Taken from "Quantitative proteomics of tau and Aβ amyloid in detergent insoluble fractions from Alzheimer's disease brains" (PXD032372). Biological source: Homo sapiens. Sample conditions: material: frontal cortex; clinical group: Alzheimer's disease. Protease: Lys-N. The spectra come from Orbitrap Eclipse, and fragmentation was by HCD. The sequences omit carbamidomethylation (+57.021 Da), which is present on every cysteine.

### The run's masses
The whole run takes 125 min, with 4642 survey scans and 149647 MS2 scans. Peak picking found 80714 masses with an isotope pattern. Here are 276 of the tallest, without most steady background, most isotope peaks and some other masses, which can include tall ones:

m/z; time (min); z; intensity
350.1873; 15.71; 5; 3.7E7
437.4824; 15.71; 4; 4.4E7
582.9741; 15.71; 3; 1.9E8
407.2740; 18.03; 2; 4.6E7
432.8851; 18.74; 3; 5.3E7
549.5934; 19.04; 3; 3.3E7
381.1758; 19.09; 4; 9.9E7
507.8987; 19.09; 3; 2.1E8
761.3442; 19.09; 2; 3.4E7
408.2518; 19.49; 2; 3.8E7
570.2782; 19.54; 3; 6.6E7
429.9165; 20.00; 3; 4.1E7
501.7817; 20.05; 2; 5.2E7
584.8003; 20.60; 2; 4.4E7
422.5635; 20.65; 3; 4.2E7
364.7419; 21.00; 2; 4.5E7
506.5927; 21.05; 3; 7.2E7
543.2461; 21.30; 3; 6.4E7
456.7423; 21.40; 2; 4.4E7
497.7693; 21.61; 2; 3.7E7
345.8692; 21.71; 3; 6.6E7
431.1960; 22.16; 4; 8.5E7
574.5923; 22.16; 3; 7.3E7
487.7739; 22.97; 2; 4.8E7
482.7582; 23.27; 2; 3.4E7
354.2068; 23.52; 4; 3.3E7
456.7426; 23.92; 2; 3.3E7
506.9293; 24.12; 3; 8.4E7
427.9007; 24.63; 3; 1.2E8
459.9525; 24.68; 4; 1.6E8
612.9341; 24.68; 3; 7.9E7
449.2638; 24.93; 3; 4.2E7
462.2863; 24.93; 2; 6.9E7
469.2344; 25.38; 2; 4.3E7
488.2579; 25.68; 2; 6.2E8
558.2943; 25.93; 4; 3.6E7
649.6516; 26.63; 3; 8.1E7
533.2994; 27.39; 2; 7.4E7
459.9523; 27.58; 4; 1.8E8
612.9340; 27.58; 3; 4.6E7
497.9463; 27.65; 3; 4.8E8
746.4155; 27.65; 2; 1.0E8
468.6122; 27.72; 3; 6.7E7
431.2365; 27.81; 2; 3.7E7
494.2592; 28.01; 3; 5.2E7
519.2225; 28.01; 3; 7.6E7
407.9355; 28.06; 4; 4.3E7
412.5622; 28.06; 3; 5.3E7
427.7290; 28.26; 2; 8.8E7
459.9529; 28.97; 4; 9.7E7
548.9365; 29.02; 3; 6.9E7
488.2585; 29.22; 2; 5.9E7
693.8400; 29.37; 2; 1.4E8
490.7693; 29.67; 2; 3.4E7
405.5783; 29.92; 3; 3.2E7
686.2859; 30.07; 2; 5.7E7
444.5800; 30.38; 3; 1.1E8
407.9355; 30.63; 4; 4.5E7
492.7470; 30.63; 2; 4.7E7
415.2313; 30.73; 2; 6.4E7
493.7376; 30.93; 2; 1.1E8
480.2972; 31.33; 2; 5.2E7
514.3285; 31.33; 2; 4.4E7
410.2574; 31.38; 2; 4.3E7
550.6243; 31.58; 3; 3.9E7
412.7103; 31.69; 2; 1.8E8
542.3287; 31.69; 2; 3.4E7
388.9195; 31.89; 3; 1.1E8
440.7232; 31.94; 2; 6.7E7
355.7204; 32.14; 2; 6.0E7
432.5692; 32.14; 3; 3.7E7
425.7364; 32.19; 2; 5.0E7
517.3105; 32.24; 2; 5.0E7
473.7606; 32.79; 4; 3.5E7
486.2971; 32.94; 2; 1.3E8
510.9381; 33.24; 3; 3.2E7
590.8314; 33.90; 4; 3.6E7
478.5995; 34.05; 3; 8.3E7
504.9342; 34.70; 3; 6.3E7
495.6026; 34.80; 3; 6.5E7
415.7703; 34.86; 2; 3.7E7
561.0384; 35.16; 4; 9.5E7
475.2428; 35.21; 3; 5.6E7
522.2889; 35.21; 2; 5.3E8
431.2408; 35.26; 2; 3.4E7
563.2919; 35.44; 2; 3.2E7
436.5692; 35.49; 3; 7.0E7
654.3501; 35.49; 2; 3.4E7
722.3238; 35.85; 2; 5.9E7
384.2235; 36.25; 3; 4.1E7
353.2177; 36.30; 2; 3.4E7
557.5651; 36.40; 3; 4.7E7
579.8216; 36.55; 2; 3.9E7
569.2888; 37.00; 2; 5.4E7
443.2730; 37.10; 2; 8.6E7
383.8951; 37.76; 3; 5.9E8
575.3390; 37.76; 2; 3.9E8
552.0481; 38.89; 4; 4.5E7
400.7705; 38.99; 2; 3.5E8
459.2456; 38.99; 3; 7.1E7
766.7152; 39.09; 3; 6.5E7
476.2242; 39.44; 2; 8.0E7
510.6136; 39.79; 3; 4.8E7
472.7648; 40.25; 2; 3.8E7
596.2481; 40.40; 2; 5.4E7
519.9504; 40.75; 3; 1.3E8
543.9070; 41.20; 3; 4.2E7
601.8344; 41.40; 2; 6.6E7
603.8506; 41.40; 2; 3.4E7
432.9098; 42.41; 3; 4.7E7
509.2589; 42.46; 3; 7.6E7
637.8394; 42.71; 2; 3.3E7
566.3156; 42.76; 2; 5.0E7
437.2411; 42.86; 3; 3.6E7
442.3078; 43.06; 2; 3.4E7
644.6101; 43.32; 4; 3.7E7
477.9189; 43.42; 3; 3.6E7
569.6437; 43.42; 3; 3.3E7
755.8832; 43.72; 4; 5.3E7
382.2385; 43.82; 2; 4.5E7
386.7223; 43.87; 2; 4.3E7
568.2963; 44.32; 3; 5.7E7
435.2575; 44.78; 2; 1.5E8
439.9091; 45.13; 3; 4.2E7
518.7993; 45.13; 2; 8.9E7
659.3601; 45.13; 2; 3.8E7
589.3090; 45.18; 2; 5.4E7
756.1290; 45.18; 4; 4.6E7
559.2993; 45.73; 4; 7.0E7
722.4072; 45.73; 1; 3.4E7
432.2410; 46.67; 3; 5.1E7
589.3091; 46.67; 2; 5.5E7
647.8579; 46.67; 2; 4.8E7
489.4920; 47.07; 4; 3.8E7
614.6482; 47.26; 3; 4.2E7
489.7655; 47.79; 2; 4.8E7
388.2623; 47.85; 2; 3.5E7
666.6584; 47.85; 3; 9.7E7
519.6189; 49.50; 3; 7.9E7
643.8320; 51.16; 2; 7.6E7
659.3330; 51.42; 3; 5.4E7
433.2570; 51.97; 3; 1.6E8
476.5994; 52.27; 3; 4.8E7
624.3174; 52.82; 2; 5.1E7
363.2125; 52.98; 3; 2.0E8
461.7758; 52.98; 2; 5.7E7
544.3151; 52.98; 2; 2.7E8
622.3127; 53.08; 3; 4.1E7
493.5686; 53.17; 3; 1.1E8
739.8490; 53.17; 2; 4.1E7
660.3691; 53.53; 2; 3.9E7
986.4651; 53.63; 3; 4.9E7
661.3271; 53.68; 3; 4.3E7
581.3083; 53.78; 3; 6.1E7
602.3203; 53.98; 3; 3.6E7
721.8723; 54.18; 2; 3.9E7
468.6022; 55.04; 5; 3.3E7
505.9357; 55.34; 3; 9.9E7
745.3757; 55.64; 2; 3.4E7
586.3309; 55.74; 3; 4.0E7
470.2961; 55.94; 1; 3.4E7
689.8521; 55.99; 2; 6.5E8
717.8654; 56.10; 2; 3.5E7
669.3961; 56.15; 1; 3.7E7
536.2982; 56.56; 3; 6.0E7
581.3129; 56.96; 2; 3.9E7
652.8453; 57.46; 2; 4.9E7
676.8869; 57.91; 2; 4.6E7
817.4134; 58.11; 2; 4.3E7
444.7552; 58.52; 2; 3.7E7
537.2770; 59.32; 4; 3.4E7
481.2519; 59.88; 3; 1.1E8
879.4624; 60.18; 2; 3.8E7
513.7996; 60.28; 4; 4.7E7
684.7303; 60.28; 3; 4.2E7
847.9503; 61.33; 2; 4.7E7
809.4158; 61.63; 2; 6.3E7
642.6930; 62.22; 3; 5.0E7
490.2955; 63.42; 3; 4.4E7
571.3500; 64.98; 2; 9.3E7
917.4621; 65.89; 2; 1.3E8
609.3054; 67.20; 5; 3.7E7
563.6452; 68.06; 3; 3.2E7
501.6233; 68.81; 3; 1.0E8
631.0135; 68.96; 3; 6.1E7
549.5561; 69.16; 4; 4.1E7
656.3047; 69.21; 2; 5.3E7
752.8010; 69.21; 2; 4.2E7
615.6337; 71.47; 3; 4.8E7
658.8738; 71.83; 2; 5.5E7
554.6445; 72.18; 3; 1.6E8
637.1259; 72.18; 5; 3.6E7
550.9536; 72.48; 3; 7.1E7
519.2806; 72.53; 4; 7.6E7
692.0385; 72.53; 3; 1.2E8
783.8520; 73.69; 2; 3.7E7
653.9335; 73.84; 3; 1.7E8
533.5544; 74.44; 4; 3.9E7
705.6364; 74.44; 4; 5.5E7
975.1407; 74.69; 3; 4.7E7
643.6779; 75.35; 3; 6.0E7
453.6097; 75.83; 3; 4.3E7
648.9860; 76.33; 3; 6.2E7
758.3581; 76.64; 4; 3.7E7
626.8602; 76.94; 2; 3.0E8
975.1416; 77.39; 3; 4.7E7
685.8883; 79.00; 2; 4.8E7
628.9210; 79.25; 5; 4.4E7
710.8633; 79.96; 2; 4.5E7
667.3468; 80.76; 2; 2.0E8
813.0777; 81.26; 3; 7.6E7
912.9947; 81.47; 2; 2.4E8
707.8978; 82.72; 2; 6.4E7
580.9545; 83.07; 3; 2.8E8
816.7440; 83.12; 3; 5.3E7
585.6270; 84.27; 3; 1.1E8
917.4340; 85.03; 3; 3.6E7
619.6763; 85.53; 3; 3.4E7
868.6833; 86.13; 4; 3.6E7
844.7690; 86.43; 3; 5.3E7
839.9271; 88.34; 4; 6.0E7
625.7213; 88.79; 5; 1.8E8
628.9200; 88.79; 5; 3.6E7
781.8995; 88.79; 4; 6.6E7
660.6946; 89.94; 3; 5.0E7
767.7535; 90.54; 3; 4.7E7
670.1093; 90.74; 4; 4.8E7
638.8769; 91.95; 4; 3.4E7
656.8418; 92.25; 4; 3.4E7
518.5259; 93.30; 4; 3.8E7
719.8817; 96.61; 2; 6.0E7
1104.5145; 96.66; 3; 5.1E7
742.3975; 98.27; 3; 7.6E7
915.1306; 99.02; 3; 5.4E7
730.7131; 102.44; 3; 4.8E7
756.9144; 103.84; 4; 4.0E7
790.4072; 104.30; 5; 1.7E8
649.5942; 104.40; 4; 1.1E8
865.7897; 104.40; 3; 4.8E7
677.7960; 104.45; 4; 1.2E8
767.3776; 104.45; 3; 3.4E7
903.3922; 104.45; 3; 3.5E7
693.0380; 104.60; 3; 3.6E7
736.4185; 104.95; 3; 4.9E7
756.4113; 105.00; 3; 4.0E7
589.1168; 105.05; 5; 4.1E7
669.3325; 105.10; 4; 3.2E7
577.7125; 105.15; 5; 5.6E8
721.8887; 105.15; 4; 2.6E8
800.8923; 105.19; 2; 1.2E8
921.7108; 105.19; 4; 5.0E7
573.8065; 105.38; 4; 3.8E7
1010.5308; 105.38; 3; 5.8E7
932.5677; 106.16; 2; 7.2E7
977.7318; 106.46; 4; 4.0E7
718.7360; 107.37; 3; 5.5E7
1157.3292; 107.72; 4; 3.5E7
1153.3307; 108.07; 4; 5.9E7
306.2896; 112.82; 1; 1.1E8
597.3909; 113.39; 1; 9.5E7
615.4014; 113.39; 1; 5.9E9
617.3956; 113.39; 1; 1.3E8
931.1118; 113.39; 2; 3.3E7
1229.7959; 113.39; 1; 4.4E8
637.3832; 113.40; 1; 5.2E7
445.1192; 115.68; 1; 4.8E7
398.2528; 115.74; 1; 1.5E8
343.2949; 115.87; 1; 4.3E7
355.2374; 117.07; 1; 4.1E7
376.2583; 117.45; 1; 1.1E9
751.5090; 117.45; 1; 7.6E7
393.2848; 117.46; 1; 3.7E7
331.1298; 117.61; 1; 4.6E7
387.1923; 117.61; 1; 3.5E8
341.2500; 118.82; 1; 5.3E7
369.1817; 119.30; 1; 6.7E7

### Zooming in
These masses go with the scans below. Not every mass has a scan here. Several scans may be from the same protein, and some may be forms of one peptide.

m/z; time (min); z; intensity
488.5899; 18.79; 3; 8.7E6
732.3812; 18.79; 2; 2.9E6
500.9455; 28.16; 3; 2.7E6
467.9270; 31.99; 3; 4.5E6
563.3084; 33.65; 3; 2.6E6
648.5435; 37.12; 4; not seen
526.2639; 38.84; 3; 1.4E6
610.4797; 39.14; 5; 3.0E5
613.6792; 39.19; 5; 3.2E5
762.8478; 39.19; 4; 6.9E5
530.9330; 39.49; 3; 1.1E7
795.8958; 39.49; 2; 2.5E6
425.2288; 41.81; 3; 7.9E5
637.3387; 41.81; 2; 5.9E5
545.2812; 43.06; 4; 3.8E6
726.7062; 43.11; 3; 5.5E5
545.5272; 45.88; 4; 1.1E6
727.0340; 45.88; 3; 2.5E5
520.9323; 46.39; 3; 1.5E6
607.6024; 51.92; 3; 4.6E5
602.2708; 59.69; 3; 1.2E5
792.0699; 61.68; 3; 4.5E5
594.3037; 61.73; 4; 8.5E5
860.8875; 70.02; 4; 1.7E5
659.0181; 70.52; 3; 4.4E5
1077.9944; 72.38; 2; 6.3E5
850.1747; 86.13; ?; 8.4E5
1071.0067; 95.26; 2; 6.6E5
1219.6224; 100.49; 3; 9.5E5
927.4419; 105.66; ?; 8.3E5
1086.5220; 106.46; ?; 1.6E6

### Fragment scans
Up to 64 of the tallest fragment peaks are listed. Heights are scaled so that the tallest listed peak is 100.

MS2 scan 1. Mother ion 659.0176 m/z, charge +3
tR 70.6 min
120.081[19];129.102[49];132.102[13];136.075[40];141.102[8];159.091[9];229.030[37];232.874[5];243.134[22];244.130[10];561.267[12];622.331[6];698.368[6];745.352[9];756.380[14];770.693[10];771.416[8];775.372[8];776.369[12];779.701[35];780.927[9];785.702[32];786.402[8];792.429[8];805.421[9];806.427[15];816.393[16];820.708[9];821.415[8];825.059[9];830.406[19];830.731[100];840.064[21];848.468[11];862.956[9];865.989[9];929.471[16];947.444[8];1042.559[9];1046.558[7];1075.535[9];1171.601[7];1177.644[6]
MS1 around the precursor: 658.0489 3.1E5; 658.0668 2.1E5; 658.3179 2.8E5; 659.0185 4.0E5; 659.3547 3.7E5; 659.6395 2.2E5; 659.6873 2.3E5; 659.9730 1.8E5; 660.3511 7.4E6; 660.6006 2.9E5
What each peak is:
y1 +L: 132.102
y9: 1046.558
b5: 561.267
b7 +PS: 745.352
b8 +A: 816.393
b9 +L: 929.471
b10 +I: 1042.559
b11 +E: 1171.601
y2-H2O: 243.134
First choice: KAMTEPSALIEKSSIQEL
Match confidence: 90%

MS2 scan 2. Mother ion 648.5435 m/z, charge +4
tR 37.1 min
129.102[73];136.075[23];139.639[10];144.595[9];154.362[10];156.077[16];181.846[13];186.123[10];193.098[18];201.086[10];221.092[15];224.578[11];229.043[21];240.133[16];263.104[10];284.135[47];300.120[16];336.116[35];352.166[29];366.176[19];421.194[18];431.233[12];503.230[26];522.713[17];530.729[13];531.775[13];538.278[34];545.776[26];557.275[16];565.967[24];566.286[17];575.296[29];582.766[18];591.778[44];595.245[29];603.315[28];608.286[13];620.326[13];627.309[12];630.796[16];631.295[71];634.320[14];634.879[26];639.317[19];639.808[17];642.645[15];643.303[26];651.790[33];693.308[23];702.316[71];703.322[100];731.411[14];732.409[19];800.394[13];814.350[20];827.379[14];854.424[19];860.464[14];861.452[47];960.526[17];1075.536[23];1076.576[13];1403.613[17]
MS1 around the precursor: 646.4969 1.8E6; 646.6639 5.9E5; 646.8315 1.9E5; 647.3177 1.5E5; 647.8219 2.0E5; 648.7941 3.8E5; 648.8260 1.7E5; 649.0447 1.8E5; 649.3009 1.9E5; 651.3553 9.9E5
What each peak is:
y6: 703.322
y6²⁺: 352.166
b8²⁺: 530.729
b9²⁺ +E: 595.245
b10²⁺ +L: 651.790
b11 +T: 1403.613
b11²⁺: 702.316
y7-H2O: 814.350
b11-H2O²⁺: 693.308
internal PSD: 300.120
First choice: KM[Oxidation]EFHDQQELTPSTAEPSDQKE
Match confidence: 60%

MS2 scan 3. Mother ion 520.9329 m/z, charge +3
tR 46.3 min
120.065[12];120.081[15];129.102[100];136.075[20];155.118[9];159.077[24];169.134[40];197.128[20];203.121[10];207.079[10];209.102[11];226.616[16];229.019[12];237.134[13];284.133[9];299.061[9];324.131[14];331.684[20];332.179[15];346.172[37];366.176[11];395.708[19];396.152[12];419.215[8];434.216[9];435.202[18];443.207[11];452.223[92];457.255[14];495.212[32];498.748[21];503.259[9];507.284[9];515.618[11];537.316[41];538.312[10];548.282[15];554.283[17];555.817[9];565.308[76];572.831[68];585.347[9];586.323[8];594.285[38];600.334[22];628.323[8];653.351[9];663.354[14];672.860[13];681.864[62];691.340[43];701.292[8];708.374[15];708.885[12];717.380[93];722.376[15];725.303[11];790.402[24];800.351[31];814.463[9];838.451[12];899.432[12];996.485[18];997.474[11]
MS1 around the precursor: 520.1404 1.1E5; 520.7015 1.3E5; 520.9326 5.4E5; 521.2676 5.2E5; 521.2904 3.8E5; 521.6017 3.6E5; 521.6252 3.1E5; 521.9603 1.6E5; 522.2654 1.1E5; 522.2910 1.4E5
What each peak is:
y2 +MG: 207.079
y4 +HV: 443.207
y6 +EE: 701.292
y7 +V: 800.351
y8 +V: 899.432
y9 +P: 996.485
y9²⁺: 498.748
b4: 452.223
b4²⁺: 226.616
b5 +I: 565.308
b6²⁺ +P: 331.684
b11²⁺: 628.323
b4-H2O: 434.216
b4-NH3: 435.202
b5-NH3: 548.282
a5: 537.316
internal DAH: 324.131
internal EHV: 366.176
internal EEH: 396.152
internal PVVEE: 554.283
internal PVVEEH: 691.340
First choice: KDAHIPVVEEHVMG
Match confidence: 99%

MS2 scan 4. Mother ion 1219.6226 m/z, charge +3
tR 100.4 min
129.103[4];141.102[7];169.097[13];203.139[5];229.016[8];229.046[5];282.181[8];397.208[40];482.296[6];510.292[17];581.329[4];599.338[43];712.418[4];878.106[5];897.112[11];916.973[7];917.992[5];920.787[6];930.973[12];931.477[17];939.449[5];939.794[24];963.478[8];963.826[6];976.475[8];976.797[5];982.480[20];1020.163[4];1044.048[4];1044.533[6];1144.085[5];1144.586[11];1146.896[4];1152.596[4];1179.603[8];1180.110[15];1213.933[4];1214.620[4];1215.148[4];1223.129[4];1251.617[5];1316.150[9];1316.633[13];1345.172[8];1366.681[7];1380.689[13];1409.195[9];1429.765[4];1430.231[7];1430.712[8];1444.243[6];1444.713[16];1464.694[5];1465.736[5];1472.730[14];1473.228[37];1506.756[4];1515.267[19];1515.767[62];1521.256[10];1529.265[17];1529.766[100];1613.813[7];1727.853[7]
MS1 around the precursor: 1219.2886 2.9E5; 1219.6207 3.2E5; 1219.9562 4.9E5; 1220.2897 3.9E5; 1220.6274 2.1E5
What each peak is: nothing assigned
First choice: unknown

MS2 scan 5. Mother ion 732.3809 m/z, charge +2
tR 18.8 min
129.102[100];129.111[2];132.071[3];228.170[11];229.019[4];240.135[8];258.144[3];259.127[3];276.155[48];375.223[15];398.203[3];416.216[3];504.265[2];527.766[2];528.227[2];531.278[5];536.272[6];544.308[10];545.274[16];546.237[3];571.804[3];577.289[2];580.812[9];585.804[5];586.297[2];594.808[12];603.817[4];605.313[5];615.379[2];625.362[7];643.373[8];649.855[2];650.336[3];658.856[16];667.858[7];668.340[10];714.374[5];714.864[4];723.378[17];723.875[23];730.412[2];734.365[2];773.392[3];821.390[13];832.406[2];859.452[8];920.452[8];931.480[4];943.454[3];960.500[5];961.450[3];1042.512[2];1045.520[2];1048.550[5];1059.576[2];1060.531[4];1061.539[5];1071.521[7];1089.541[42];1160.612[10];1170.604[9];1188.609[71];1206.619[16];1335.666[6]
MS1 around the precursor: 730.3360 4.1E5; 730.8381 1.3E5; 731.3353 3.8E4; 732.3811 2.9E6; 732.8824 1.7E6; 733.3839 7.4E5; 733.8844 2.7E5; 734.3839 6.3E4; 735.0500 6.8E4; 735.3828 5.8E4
What each peak is:
y2 +KE: 276.155
y3 +V: 375.223
y4 +E: 504.265
y5 +T: 605.313
y7 +SE: 821.390
y8 +V: 920.452
y9 +K: 1048.550
y11 +GT: 1206.619
y11²⁺: 603.817
y12 +E: 1335.666
y12²⁺: 668.340
b2 +KE: 258.144
b4 +GT: 416.216
b5 +K: 544.308
b6 +V: 643.373
b7 +S: 730.412
b8 +E: 859.452
b9 +T: 960.500
b10 +E: 1089.541
b10²⁺: 545.274
b11 +V: 1188.609
b11²⁺: 594.808
b12²⁺ +K: 658.856
y2-NH3: 259.127
b2-H2O: 240.135
b4-H2O: 398.203
b6-H2O: 625.362
b10-H2O: 1071.521
b10-H2O²⁺: 536.272
b11-H2O: 1170.604
b11-H2O²⁺: 585.804
b11-NH3²⁺: 586.297
b12-H2O²⁺: 649.855
b12-NH3²⁺: 650.336
a6: 615.379
a10: 1061.539
a11: 1160.612
precursor-H2O²⁺: 723.378
precursor-NH3²⁺: 723.875
internal KV: 228.170
First choice: KEGTKVSETEVKE
Match confidence: 99%

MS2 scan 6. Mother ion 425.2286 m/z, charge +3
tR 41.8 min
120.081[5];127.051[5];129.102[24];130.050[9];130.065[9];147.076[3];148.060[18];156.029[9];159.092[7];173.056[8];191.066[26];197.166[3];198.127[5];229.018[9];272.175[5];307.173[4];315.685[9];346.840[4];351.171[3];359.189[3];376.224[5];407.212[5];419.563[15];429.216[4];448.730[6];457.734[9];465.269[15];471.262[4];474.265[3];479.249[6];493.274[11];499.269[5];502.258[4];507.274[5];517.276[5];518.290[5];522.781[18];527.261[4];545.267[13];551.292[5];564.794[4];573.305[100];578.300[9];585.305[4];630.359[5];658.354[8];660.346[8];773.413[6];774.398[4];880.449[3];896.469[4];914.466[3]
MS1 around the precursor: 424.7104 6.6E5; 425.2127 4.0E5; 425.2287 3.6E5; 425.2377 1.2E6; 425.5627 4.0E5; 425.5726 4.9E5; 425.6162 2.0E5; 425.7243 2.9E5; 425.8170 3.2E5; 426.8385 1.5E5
What each peak is:
y1 +E: 148.060
b4: 429.216
b5 +R: 585.305
b7²⁺ +LD: 407.212
b8 +T: 914.466
b8²⁺: 457.734
b9²⁺ +V: 507.274
y1-H2O: 130.050
b8-H2O: 896.469
b8-H2O²⁺: 448.730
First choice: KANDRLDTVLE
Match confidence: 90%

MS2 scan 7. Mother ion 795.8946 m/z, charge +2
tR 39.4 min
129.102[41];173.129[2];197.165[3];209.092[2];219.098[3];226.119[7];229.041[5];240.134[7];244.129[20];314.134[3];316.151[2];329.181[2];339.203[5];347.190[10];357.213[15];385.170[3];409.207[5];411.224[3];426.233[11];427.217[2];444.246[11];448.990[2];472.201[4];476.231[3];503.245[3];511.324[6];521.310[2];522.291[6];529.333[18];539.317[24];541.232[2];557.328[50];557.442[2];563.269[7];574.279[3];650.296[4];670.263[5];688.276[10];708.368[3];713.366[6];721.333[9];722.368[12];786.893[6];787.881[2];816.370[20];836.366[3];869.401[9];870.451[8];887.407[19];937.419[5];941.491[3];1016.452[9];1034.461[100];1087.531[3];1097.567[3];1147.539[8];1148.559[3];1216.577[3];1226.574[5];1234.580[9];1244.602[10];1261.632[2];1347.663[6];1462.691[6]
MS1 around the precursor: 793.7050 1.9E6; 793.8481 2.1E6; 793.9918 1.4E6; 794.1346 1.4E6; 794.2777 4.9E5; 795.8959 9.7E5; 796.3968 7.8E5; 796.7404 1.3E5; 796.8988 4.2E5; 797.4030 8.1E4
What each peak is:
y2 +AE: 219.098
y3 +K: 347.190
y4 +E: 476.231
y5 +S: 563.269
y6 +S: 650.296
y7 +A: 721.333
y8 +D: 836.366
y9 +T: 937.419
y10 +P: 1034.461
y11 +I: 1147.539
y11²⁺: 574.279
y12 +S: 1234.580
y13 +L: 1347.663
y14 +D: 1462.691
b2 +KD: 244.129
b3 +L: 357.213
b4 +S: 444.246
b5 +I: 557.328
b8 +PTD: 870.451
b9 +A: 941.491
b12 +SSE: 1244.602
b14²⁺ +KA: 722.368
y3-H2O: 329.181
y10-H2O: 1016.452
y12-H2O: 1216.577
b2-H2O: 226.119
b3-H2O: 339.203
b4-H2O: 426.233
b4-NH3: 427.217
b5-H2O: 539.317
b12-H2O: 1226.574
b14-H2O²⁺: 713.366
a5: 529.333
precursor-H2O²⁺: 786.893
internal PTD: 314.134
internal DLS: 316.151
internal PTDA: 385.170
internal PTDAS: 472.201
First choice: KDLSIPTDASSEKAE
Match confidence: 99%

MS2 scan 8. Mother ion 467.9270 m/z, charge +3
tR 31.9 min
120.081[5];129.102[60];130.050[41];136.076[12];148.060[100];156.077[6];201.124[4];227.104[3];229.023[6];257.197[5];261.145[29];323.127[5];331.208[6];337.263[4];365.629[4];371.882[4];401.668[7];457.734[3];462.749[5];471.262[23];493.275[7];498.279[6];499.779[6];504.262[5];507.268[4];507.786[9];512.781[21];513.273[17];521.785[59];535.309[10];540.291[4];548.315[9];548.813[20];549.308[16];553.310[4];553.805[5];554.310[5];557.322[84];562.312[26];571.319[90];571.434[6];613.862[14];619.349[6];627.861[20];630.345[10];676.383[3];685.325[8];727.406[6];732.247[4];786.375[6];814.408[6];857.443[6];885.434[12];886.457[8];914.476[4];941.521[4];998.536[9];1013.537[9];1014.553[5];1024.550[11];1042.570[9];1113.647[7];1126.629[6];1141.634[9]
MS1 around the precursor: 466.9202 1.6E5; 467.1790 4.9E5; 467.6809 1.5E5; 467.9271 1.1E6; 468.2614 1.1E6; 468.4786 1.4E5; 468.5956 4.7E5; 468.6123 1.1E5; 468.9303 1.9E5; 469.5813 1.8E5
Compared with scan 6, this peptide measures about 128.10 Da heavier. Recurring here: scan 6's y1. Moved by the same mass, divided by the ion's charge: that scan's b7²⁺ to 471.262 (b8²⁺ here), b8 to 1042.570 (b9 here), b8²⁺ to 521.785 (b9²⁺ here), b9²⁺ to 571.319 (b10²⁺ here).
What each peak is:
y1 +E: 148.060
y2 +L: 261.145
b2 +KK: 257.197
b2²⁺: 129.102
b8: 941.521
b8²⁺: 471.262
b9 +T: 1042.570
b9²⁺: 521.785
b10 +V: 1141.634
b10²⁺: 571.319
b11²⁺ +L: 627.861
y1-H2O: 130.050
b8-NH3²⁺: 462.749
b9-H2O: 1024.550
b9-H2O²⁺: 512.781
b9-NH3²⁺: 513.273
b10-H2O²⁺: 562.312
b11-NH3²⁺: 619.349
internal TV: 201.124
First choice: KKANDRLDTVLE
Match confidence: 90%

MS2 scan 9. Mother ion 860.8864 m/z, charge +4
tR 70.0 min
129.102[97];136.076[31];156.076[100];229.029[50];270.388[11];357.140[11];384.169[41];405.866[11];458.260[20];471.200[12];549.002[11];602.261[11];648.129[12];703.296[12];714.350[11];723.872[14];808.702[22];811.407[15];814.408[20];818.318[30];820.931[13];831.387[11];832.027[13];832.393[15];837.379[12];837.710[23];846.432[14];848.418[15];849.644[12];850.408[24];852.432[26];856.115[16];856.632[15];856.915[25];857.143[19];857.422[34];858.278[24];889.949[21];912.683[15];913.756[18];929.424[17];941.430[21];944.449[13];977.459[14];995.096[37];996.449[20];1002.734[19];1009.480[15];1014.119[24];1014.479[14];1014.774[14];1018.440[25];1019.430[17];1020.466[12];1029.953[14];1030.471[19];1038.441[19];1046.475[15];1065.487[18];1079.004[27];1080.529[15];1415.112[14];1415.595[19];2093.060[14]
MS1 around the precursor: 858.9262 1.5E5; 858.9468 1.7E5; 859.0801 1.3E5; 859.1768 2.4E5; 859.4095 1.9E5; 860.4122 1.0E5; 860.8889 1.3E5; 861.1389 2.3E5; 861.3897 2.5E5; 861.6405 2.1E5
What each peak is:
y1 +H: 156.076
y3 +PM: 384.169
y4 +S: 471.200
y6 +TM: 703.296
y7 +D: 818.318
y9 +SI: 1018.440
y18²⁺: 1029.953
y24²⁺: 1415.112
y26³⁺ +PG: 995.096
b4: 458.260
b8: 814.408
b9 +Y: 977.459
b19²⁺: 1079.004
b22³⁺ +HES: 837.379
b18-H2O²⁺: 1020.466
precursor-NH3⁴⁺: 856.632
internal PGSD: 357.140
immonium Y: 136.076
b22³⁺ 13C: 837.710
First choice: KSIEPGSDYYELSDTRESVHESIDTMSPMH
Match confidence: 90%

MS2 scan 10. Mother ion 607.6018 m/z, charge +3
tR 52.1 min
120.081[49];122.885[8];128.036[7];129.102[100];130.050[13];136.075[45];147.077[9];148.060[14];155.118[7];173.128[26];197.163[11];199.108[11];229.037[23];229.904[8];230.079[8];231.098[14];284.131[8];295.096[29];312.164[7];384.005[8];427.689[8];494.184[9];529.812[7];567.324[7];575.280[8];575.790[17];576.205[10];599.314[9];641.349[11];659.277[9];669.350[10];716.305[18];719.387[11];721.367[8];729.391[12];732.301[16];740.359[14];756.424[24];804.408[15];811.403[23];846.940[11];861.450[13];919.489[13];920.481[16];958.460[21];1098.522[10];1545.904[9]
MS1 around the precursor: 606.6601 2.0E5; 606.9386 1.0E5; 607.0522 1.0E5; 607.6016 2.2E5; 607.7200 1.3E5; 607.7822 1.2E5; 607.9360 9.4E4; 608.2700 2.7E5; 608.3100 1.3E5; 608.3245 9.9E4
What each peak is:
y5: 576.205
y7 +GV: 732.301
b7: 740.359
b8 +A: 811.403
b9 +F: 958.460
immonium F: 120.081
First choice: KAPQEADAFMGVESGHM[Oxidation]
Match confidence: 45%
Other possibilities: KAPQEADAFM[Oxidation]GVESGHM (45%)
The site of the modification is ambiguous.

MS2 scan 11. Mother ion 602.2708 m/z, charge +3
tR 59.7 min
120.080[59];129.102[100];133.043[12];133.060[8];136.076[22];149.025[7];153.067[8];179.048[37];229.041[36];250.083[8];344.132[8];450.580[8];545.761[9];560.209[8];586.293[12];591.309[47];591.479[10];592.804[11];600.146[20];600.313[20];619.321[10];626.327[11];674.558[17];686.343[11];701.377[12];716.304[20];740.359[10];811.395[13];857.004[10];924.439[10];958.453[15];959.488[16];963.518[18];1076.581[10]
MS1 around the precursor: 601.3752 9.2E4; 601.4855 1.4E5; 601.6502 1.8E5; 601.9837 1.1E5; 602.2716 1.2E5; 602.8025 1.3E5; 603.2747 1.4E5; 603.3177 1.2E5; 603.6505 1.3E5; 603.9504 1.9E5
What each peak is:
y3 +GHM: 344.132
y5 +ES: 560.209
y7 +GV: 716.304
b7: 740.359
b8 +A: 811.395
b9 +F: 958.453
immonium F: 120.080
First choice: KAPQEADAFMGVESGHM
Match confidence: 90%

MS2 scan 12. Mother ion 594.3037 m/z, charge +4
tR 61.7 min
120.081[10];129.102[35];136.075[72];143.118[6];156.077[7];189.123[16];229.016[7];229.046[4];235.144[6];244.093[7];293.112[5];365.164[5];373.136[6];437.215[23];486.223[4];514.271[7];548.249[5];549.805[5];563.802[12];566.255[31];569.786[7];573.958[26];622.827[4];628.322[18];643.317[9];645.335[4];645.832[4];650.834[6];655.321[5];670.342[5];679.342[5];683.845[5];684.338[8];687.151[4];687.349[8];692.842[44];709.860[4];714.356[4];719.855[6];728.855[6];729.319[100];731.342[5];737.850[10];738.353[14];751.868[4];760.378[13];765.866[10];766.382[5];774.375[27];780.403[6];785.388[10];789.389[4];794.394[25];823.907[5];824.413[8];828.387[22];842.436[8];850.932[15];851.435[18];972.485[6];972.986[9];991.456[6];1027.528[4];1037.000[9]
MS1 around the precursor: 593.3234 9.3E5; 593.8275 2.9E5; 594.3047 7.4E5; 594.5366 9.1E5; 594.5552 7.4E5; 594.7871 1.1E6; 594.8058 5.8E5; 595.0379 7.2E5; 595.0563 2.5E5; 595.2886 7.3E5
What each peak is:
y2 +AV: 189.123
y19³⁺: 687.349
b14²⁺: 737.850
b15²⁺ +L: 794.394
b16²⁺ +I: 850.932
b18²⁺ +QD: 972.485
b19²⁺ +E: 1037.000
b14-H2O²⁺: 728.855
b15-H2O²⁺: 785.388
b16-NH3²⁺: 842.436
b14²⁺ 13C: 738.353
b16²⁺ 13C: 851.435
b18²⁺ 13C: 972.986
First choice: KADEGKKETSPESSLIQDEIAV
Match confidence: 90%
Likely co-fragmented peptide: KERNDAKNAVEEYVYEFRD/4 at m/z 594.54, with y3 437.215, y4 566.255, b5 643.317, y5 729.319, y6 828.387, y7 991.456, b9 1027.528

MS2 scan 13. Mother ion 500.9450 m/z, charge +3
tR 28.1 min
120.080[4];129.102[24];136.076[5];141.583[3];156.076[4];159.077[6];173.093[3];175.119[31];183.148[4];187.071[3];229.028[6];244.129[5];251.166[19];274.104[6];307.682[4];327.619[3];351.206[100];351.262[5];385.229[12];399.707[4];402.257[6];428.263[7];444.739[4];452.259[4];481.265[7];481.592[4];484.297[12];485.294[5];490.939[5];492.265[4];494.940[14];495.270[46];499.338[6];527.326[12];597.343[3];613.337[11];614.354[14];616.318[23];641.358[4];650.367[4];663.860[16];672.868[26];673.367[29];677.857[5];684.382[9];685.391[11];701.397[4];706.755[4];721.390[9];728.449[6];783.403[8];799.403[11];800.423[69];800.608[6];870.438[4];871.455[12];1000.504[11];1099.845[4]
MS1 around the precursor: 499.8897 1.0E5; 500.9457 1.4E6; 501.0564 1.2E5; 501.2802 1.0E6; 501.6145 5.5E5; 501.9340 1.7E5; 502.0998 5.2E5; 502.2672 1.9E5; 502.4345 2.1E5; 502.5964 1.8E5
What each peak is:
y1 +R: 175.119
y3 +AR: 402.257
y4²⁺ +V: 251.166
y6 +AE: 701.397
y6²⁺: 351.206
y12²⁺: 616.318
y13²⁺ +L: 672.868
b4: 428.263
b5 +V: 527.326
b6 +S: 614.354
b6²⁺: 307.682
b7 +A: 685.391
b8 +D: 800.423
b9 +A: 871.455
b10 +E: 1000.504
b13²⁺ +VAR: 663.860
y3-NH3: 385.229
y4-NH3: 484.297
y5-NH3: 613.337
y6-NH3: 684.382
y7-NH3: 799.403
y7-H2O²⁺: 399.707
y8-NH3: 870.438
b6-NH3: 597.343
b8-NH3: 783.403
precursor-H2O³⁺: 494.940
precursor-NH3³⁺: 495.270
internal AS: 159.077
internal AD: 187.071
internal SAD: 274.104
y13²⁺ 13C: 673.367
First choice: RLASVSADAEVARR
Match confidence: 99%

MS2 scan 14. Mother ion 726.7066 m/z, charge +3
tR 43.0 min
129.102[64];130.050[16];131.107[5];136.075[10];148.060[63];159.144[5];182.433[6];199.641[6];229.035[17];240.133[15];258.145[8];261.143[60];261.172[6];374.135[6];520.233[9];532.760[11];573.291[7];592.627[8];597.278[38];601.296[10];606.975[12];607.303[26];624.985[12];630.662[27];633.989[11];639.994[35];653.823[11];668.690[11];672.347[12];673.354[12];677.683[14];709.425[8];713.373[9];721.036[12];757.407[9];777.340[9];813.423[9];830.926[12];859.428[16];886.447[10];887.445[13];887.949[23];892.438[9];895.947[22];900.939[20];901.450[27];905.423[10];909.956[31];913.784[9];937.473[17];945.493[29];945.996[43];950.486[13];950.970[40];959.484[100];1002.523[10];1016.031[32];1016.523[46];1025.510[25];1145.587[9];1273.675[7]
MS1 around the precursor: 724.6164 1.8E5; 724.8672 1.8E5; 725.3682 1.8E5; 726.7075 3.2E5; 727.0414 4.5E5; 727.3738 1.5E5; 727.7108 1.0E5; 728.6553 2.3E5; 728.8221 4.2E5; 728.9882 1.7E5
Against scan 8, this peptide measures about 776.34 Da heavier. The peaks in common include scan 8's y1 and y2. Shifted by that mass, divided by the ion's charge: scan 8's b8²⁺ to 859.428 (b14²⁺ here), b9²⁺ to 909.956 (b15²⁺ here), b10²⁺ to 959.484 (b16²⁺ here), b11²⁺ to 1016.031 (b17²⁺ here).
What each peak is:
y1 +E: 148.060
y2 +L: 261.143
y10: 1145.587
y10²⁺: 573.291
y11 +K: 1273.675
y15²⁺: 887.445
y17²⁺ +EF: 1025.510
b2 +KE: 258.145
b4 +FD: 520.233
b6 +QE: 777.340
b7 +K: 905.423
b14²⁺: 859.428
b15²⁺ +T: 909.956
b16²⁺ +V: 959.484
b17²⁺ +L: 1016.031
y1-H2O: 130.050
y13-NH3²⁺: 757.407
b2-H2O: 240.133
b10-NH3²⁺: 601.296
b15-H2O²⁺: 900.939
b15-NH3²⁺: 901.450
b16-H2O²⁺: 950.486
b16-NH3²⁺: 950.970
precursor-NH3³⁺: 721.036
y15²⁺ 13C: 887.949
First choice: KEFDQEKKANDRLDTVLE
Match confidence: 99%

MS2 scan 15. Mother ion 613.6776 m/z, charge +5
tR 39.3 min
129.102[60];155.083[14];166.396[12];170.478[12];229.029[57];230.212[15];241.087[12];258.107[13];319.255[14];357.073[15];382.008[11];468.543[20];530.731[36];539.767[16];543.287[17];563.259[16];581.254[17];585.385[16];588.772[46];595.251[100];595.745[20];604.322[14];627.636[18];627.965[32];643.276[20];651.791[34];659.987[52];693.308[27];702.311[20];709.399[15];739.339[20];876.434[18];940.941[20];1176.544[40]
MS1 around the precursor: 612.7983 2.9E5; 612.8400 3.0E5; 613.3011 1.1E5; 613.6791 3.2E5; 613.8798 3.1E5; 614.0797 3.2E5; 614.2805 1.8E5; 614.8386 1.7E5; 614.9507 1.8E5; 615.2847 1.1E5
What each peak is:
y10: 1176.544
y10²⁺: 588.772
y13²⁺ +TAE: 739.339
b8²⁺: 530.731
b9²⁺ +E: 595.251
b10²⁺ +L: 651.791
b11²⁺ +T: 702.311
b11³⁺: 468.543
b10-NH3²⁺: 643.276
b11-H2O²⁺: 693.308
internal QE: 258.107
First choice: KM[Oxidation]EFHDQQELTPSTAEPSDQKEKESE
Match confidence: 60%

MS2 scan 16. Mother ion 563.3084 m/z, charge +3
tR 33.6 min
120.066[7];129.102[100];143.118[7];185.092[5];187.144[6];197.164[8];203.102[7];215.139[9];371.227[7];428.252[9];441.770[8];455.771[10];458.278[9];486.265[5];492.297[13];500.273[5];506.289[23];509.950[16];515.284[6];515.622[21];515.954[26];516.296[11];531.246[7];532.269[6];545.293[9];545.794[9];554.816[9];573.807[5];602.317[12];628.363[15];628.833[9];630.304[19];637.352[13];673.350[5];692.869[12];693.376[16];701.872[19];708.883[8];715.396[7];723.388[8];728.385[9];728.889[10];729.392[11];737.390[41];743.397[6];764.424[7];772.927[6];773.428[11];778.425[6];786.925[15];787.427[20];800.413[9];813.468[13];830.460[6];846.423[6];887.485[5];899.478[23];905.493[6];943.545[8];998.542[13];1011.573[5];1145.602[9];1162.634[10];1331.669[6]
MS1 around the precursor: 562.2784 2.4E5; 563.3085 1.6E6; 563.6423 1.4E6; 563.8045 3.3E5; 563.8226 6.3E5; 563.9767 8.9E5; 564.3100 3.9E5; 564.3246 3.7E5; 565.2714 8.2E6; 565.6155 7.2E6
What each peak is:
y2 +VP: 215.139
b3 +KLE: 371.227
b4 +E: 500.273
b5 +K: 628.363
b7 +TT: 830.460
b8 +I: 943.545
b10 +SD: 1145.602
b11²⁺ +K: 637.352
b12²⁺ +E: 701.872
b13²⁺ +A: 737.390
b14²⁺ +V: 786.925
b11-NH3²⁺: 628.833
b12-H2O²⁺: 692.869
b13-H2O²⁺: 728.385
internal KEAV: 428.252
b12-H2O²⁺ 13C: 693.376
b13-H2O²⁺ 13C: 728.889
b13-H2O²⁺ 13C2: 729.392
b14²⁺ 13C: 787.427
First choice: KLEEKTTISDKEAVP
Match confidence: 99%

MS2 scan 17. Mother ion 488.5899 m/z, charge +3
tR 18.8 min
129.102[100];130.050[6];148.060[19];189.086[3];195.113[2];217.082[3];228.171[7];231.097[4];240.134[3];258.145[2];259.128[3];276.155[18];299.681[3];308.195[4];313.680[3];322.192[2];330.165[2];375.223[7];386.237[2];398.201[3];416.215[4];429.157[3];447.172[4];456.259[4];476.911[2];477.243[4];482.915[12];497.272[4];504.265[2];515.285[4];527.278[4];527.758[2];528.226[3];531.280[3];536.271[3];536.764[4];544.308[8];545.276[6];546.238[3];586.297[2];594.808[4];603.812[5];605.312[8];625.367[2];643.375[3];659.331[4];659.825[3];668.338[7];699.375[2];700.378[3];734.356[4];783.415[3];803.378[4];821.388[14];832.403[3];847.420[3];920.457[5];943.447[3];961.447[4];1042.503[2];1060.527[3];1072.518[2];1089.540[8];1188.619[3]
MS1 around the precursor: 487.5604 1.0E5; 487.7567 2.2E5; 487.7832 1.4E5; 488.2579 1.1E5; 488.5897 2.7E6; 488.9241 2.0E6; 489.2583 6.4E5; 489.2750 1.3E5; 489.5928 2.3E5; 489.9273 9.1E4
Same neutral mass as scan 5, in a different charge state and at about the same time. The peaks in common include scan 5's y2, y3, y4, y5, y7, y8, y11²⁺ and y12²⁺.
What each peak is:
y1 +E: 148.060
y2 +K: 276.155
y3 +V: 375.223
y4 +E: 504.265
y5 +T: 605.312
y6 +E: 734.356
y7 +S: 821.388
y8 +V: 920.457
y11²⁺ +GTK: 603.812
y12²⁺ +E: 668.338
b2 +KE: 258.145
b4 +GT: 416.215
b5 +K: 544.308
b6 +V: 643.375
b6²⁺: 322.192
b10: 1089.540
b10²⁺: 545.276
b11 +V: 1188.619
b11²⁺: 594.808
y1-H2O: 130.050
y2-NH3: 259.128
y7-H2O: 803.378
y12-H2O²⁺: 659.331
y12-NH3²⁺: 659.825
b2-H2O: 240.134
b4-H2O: 398.201
b5-NH3: 527.278
b6-H2O: 625.367
b6-NH3²⁺: 313.680
b10-NH3: 1072.518
b10-H2O²⁺: 536.271
b10-NH3²⁺: 536.764
b11-NH3²⁺: 586.297
precursor-NH3³⁺: 482.915
internal SE-CO: 189.086
internal SE: 217.082
internal KV: 228.171
internal ET: 231.097
internal TEV: 330.165
internal GTKV: 386.237
internal SETE: 447.172
First choice: KEGTKVSETEVKE
Match confidence: 99%

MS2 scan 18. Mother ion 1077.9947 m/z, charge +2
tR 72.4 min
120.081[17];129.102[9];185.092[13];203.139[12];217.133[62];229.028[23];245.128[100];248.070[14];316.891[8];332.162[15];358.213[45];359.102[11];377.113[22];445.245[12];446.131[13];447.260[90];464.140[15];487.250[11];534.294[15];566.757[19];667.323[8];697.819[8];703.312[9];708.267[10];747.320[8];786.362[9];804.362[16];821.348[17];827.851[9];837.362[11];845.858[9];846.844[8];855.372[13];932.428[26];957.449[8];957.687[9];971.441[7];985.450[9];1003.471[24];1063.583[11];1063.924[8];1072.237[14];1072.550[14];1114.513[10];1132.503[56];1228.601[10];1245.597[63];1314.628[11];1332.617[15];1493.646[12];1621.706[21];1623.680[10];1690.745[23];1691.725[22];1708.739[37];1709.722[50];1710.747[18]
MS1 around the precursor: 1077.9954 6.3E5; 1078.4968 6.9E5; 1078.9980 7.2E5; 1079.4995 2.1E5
What each peak is:
y2 +LA: 203.139
y4 +PF: 447.260
y5 +S: 534.294
b4: 358.213
b5 +E: 487.250
b7 +ES: 703.312
b8 +T: 804.362
b9 +Q: 932.428
b10 +A: 1003.471
b11 +E: 1132.503
b11²⁺: 566.757
b12 +I: 1245.597
b13 +S: 1332.617
b15 +CE: 1621.706
b16 +S: 1708.739
b8-H2O: 786.362
b10-H2O: 985.450
b11-H2O: 1114.513
b13-H2O: 1314.628
b16-H2O: 1690.745
b16-NH3: 1691.725
b16-H2O²⁺: 845.858
internal SP: 185.092
internal PF-CO: 217.133
internal PF: 245.128
internal SC: 248.070
internal SPF: 332.162
internal SCE-H2O: 359.102
internal SCE: 377.113
internal SPFL: 445.245
immonium F: 120.081
First choice: KATGEESTQAEISCESPFLA
Match confidence: 99%

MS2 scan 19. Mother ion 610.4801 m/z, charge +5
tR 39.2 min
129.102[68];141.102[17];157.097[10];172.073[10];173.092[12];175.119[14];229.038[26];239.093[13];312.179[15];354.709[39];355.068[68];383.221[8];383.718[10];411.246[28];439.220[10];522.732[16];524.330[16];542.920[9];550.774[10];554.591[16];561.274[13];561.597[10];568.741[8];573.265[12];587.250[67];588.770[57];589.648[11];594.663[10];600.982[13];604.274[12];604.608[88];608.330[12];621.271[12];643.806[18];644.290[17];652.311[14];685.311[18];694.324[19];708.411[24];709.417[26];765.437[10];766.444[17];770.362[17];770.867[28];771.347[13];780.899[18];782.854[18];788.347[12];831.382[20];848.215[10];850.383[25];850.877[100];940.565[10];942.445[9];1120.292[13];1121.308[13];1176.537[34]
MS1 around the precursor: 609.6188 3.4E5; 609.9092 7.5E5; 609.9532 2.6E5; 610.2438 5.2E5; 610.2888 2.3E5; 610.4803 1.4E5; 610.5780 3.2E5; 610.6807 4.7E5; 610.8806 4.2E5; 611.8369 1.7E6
What each peak is:
y5: 621.271
y7²⁺ +QK: 439.220
y10 +PSD: 1176.537
y10²⁺: 588.770
y14²⁺: 782.854
y15²⁺ +P: 831.382
y15³⁺: 554.591
b6: 788.347
b8²⁺ +QQ: 522.732
b9²⁺ +E: 587.250
b10²⁺ +L: 643.806
b11²⁺ +T: 694.324
y11-H2O²⁺: 644.290
b11-H2O²⁺: 685.311
First choice: KMEFHDQQELTPSTAEPSDQKEKESE
Match confidence: 90%

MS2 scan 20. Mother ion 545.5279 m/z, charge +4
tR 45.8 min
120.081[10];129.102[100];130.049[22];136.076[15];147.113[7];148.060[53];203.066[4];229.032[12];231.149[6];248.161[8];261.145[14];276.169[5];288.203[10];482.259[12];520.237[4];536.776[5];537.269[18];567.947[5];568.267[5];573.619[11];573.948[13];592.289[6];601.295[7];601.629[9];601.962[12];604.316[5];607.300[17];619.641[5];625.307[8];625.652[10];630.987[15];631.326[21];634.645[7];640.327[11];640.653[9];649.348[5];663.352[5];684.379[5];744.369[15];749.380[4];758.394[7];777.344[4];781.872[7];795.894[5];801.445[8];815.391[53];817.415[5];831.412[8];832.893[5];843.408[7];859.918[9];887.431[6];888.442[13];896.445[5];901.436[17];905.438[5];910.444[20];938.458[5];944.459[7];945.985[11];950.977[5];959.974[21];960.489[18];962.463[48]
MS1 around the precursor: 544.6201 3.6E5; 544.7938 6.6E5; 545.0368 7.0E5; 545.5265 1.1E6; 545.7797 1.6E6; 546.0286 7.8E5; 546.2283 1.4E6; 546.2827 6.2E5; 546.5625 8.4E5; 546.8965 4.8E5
Against scan 14, the neutral mass is about 0.98 Da heavier. Shared peaks include scan 14's b4, b6, b7, y1 and y2. Shifted by that mass, divided by the ion's charge: scan 14's b14²⁺ to 859.918, b15²⁺ to 910.444, b16²⁺ to 959.974.
What each peak is:
y1 +E: 148.060
y2 +L: 261.145
y8: 960.489
y15³⁺: 592.289
b4: 520.237
b6 +QE: 777.344
b7 +K: 905.438
b14²⁺: 859.918
b14³⁺: 573.619
b15²⁺ +T: 910.444
b15³⁺: 607.300
b16²⁺ +V: 959.974
b16³⁺: 640.327
y1-H2O: 130.049
b7-H2O: 887.431
b10-H2O²⁺: 601.295
b15-H2O²⁺: 901.436
b16-H2O²⁺: 950.977
immonium F: 120.081
First choice: KEFDQEKKAN[Deamidated]DRLDTVLE
Match confidence: 90%

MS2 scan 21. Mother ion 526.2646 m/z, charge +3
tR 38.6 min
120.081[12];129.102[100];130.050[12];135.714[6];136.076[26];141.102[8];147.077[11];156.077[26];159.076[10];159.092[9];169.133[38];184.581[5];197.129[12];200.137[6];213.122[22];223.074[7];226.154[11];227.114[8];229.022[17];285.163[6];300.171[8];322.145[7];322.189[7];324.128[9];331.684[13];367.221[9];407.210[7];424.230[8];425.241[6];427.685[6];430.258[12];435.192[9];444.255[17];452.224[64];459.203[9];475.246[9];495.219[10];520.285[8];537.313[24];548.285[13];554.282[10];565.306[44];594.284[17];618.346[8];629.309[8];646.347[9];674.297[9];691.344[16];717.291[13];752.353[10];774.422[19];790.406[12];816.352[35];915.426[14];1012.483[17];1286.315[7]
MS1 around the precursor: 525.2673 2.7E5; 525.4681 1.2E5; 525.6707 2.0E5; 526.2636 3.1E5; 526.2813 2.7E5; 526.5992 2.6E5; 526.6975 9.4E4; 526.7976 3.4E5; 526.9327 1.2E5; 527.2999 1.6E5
Against scan 3, the neutral mass is about 16.00 Da heavier. Shared peaks include that scan's b4, b5 and b6²⁺. Shifted by that mass: that scan's y2 to 223.074, y4 to 459.203, y6 to 717.291, y7 to 816.352, y8 to 915.426.
What each peak is:
y2 +M[Oxidation]G: 223.074
y3 +V: 322.145
y4 +H: 459.203
y6 +EE: 717.291
y7 +V: 816.352
y8 +V: 915.426
y9 +P: 1012.483
b4: 452.224
b5 +I: 565.306
b6²⁺ +P: 331.684
y2-CH4SO: 159.076
y7-CH4SO: 752.353
y10-H2O²⁺: 554.282
b4-NH3: 435.192
b5-NH3: 548.285
a4: 424.230
a5: 537.313
internal AHI: 322.189
internal DAH: 324.128
internal PVVE: 425.241
internal VEEH: 495.219
internal PVVEEH: 691.344
First choice: KDAHIPVVEEHVM[Oxidation]G
Match confidence: 99%

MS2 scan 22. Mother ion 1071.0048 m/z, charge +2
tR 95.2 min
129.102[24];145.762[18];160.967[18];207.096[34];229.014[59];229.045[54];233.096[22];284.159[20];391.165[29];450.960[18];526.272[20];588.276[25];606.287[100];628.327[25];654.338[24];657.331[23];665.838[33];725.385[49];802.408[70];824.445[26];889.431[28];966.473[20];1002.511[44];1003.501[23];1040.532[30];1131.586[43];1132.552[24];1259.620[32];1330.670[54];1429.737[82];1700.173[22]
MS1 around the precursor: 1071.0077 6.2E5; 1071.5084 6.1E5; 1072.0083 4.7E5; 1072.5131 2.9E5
What each peak is:
y2 +TS: 207.096
b5: 606.287
b7 +PV: 802.408
b8 +S: 889.431
b9 +L: 1002.511
b10 +E: 1131.586
b11 +Q: 1259.620
b12 +A: 1330.670
b12²⁺: 665.838
b13 +V: 1429.737
y4-H2O: 391.165
b5-H2O: 588.276
b12-NH3²⁺: 657.331
internal MT: 233.096
internal PVS: 284.159
First choice: KQDSFPVSLEQAVTDSAMTS
Match confidence: 90%

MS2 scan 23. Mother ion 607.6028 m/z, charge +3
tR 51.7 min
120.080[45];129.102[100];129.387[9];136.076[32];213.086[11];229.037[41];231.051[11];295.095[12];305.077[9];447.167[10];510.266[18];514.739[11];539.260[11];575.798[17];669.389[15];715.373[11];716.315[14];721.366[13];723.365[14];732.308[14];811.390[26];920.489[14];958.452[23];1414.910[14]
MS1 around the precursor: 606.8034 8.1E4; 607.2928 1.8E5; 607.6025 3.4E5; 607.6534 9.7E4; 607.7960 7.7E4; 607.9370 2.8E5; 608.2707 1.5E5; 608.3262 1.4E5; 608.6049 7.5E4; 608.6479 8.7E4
Against scan 11, the neutral mass is about 16.00 Da heavier. Shared peaks include that scan's b8 and b9. Moved by the same mass: scan 11's y7 to 732.308.
What each peak is:
y4: 447.167
y7 +GVE: 732.308
b8: 811.390
b9 +F: 958.452
immonium F: 120.080
First choice: KAPQEADAFMGVESGHM[Oxidation]
Match confidence: 85%
Other possibilities: KAPQEADAFM[Oxidation]GVESGHM (5%)
The site of the modification is ambiguous.

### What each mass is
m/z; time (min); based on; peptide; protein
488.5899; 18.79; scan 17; KEGTKVSETEVKE; MAP2
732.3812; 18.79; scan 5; KEGTKVSETEVKE; MAP2
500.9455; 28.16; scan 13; RLASVSADAEVARR; MAP2
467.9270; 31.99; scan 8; KKANDRLDTVLE; MAP2
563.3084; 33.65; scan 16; KLEEKTTISDKEAVP; MAP2
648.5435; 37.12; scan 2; KM[Oxidation]EFHDQQELTPSTAEPSDQKE (uncertain); MAP2, if the peptide is right
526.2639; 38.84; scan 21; KDAHIPVVEEHVM[Oxidation]G; MAP2
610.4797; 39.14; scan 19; KMEFHDQQELTPSTAEPSDQKEKESE; MAP2
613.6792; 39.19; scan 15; KM[Oxidation]EFHDQQELTPSTAEPSDQKEKESE (uncertain); MAP2, if the peptide is right
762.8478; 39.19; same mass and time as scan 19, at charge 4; KMEFHDQQELTPSTAEPSDQKEKESE; MAP2
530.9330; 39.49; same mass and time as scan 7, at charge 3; KDLSIPTDASSEKAE; MAP2
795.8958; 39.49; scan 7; KDLSIPTDASSEKAE; MAP2
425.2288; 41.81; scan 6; KANDRLDTVLE; MAP2
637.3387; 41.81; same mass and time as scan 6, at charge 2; KANDRLDTVLE; MAP2
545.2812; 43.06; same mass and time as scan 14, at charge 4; KEFDQEKKANDRLDTVLE; MAP2
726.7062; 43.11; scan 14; KEFDQEKKANDRLDTVLE; MAP2
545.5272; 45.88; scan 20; KEFDQEKKAN[Deamidated]DRLDTVLE; MAP2
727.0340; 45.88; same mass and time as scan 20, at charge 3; KEFDQEKKAN[Deamidated]DRLDTVLE; MAP2
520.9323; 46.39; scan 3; KDAHIPVVEEHVMG; MAP2
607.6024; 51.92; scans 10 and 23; KAPQEADAFMGVESGHM[Oxidation] (site uncertain); MAP2
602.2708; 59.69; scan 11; KAPQEADAFMGVESGHM; MAP2
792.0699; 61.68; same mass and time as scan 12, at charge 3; KADEGKKETSPESSLIQDEIAV; MAP2
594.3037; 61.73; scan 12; KADEGKKETSPESSLIQDEIAV; MAP2
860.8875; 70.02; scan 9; KSIEPGSDYYELSDTRESVHESIDTMSPMH; MAP2
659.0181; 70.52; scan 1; KAMTEPSALIEKSSIQEL; MAP2
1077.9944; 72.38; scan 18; KATGEESTQAEISCESPFLA; MAP2
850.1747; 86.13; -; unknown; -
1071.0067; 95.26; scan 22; KQDSFPVSLEQAVTDSAMTS; MAP2
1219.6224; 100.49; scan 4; unknown; -
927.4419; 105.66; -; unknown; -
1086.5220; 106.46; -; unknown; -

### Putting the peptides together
- Scans 1, 3, 5, 6, 7, 8, 9, 10, 11, 12, 13, 14, 16, 17, 18, 19, 20, 21, 22 and 23: 15 peptides of Microtubule-associated protein 2 (MAP2, P11137). These scans cover residues 158-183, 392-405, 443-457, 495-514, 519-536, 584-613, 773-792, 818-831, 948-965, 1002-1016, 1083-1112 and 1146-1167 of its 1827 residues. Scans 2 and 15 may belong here too.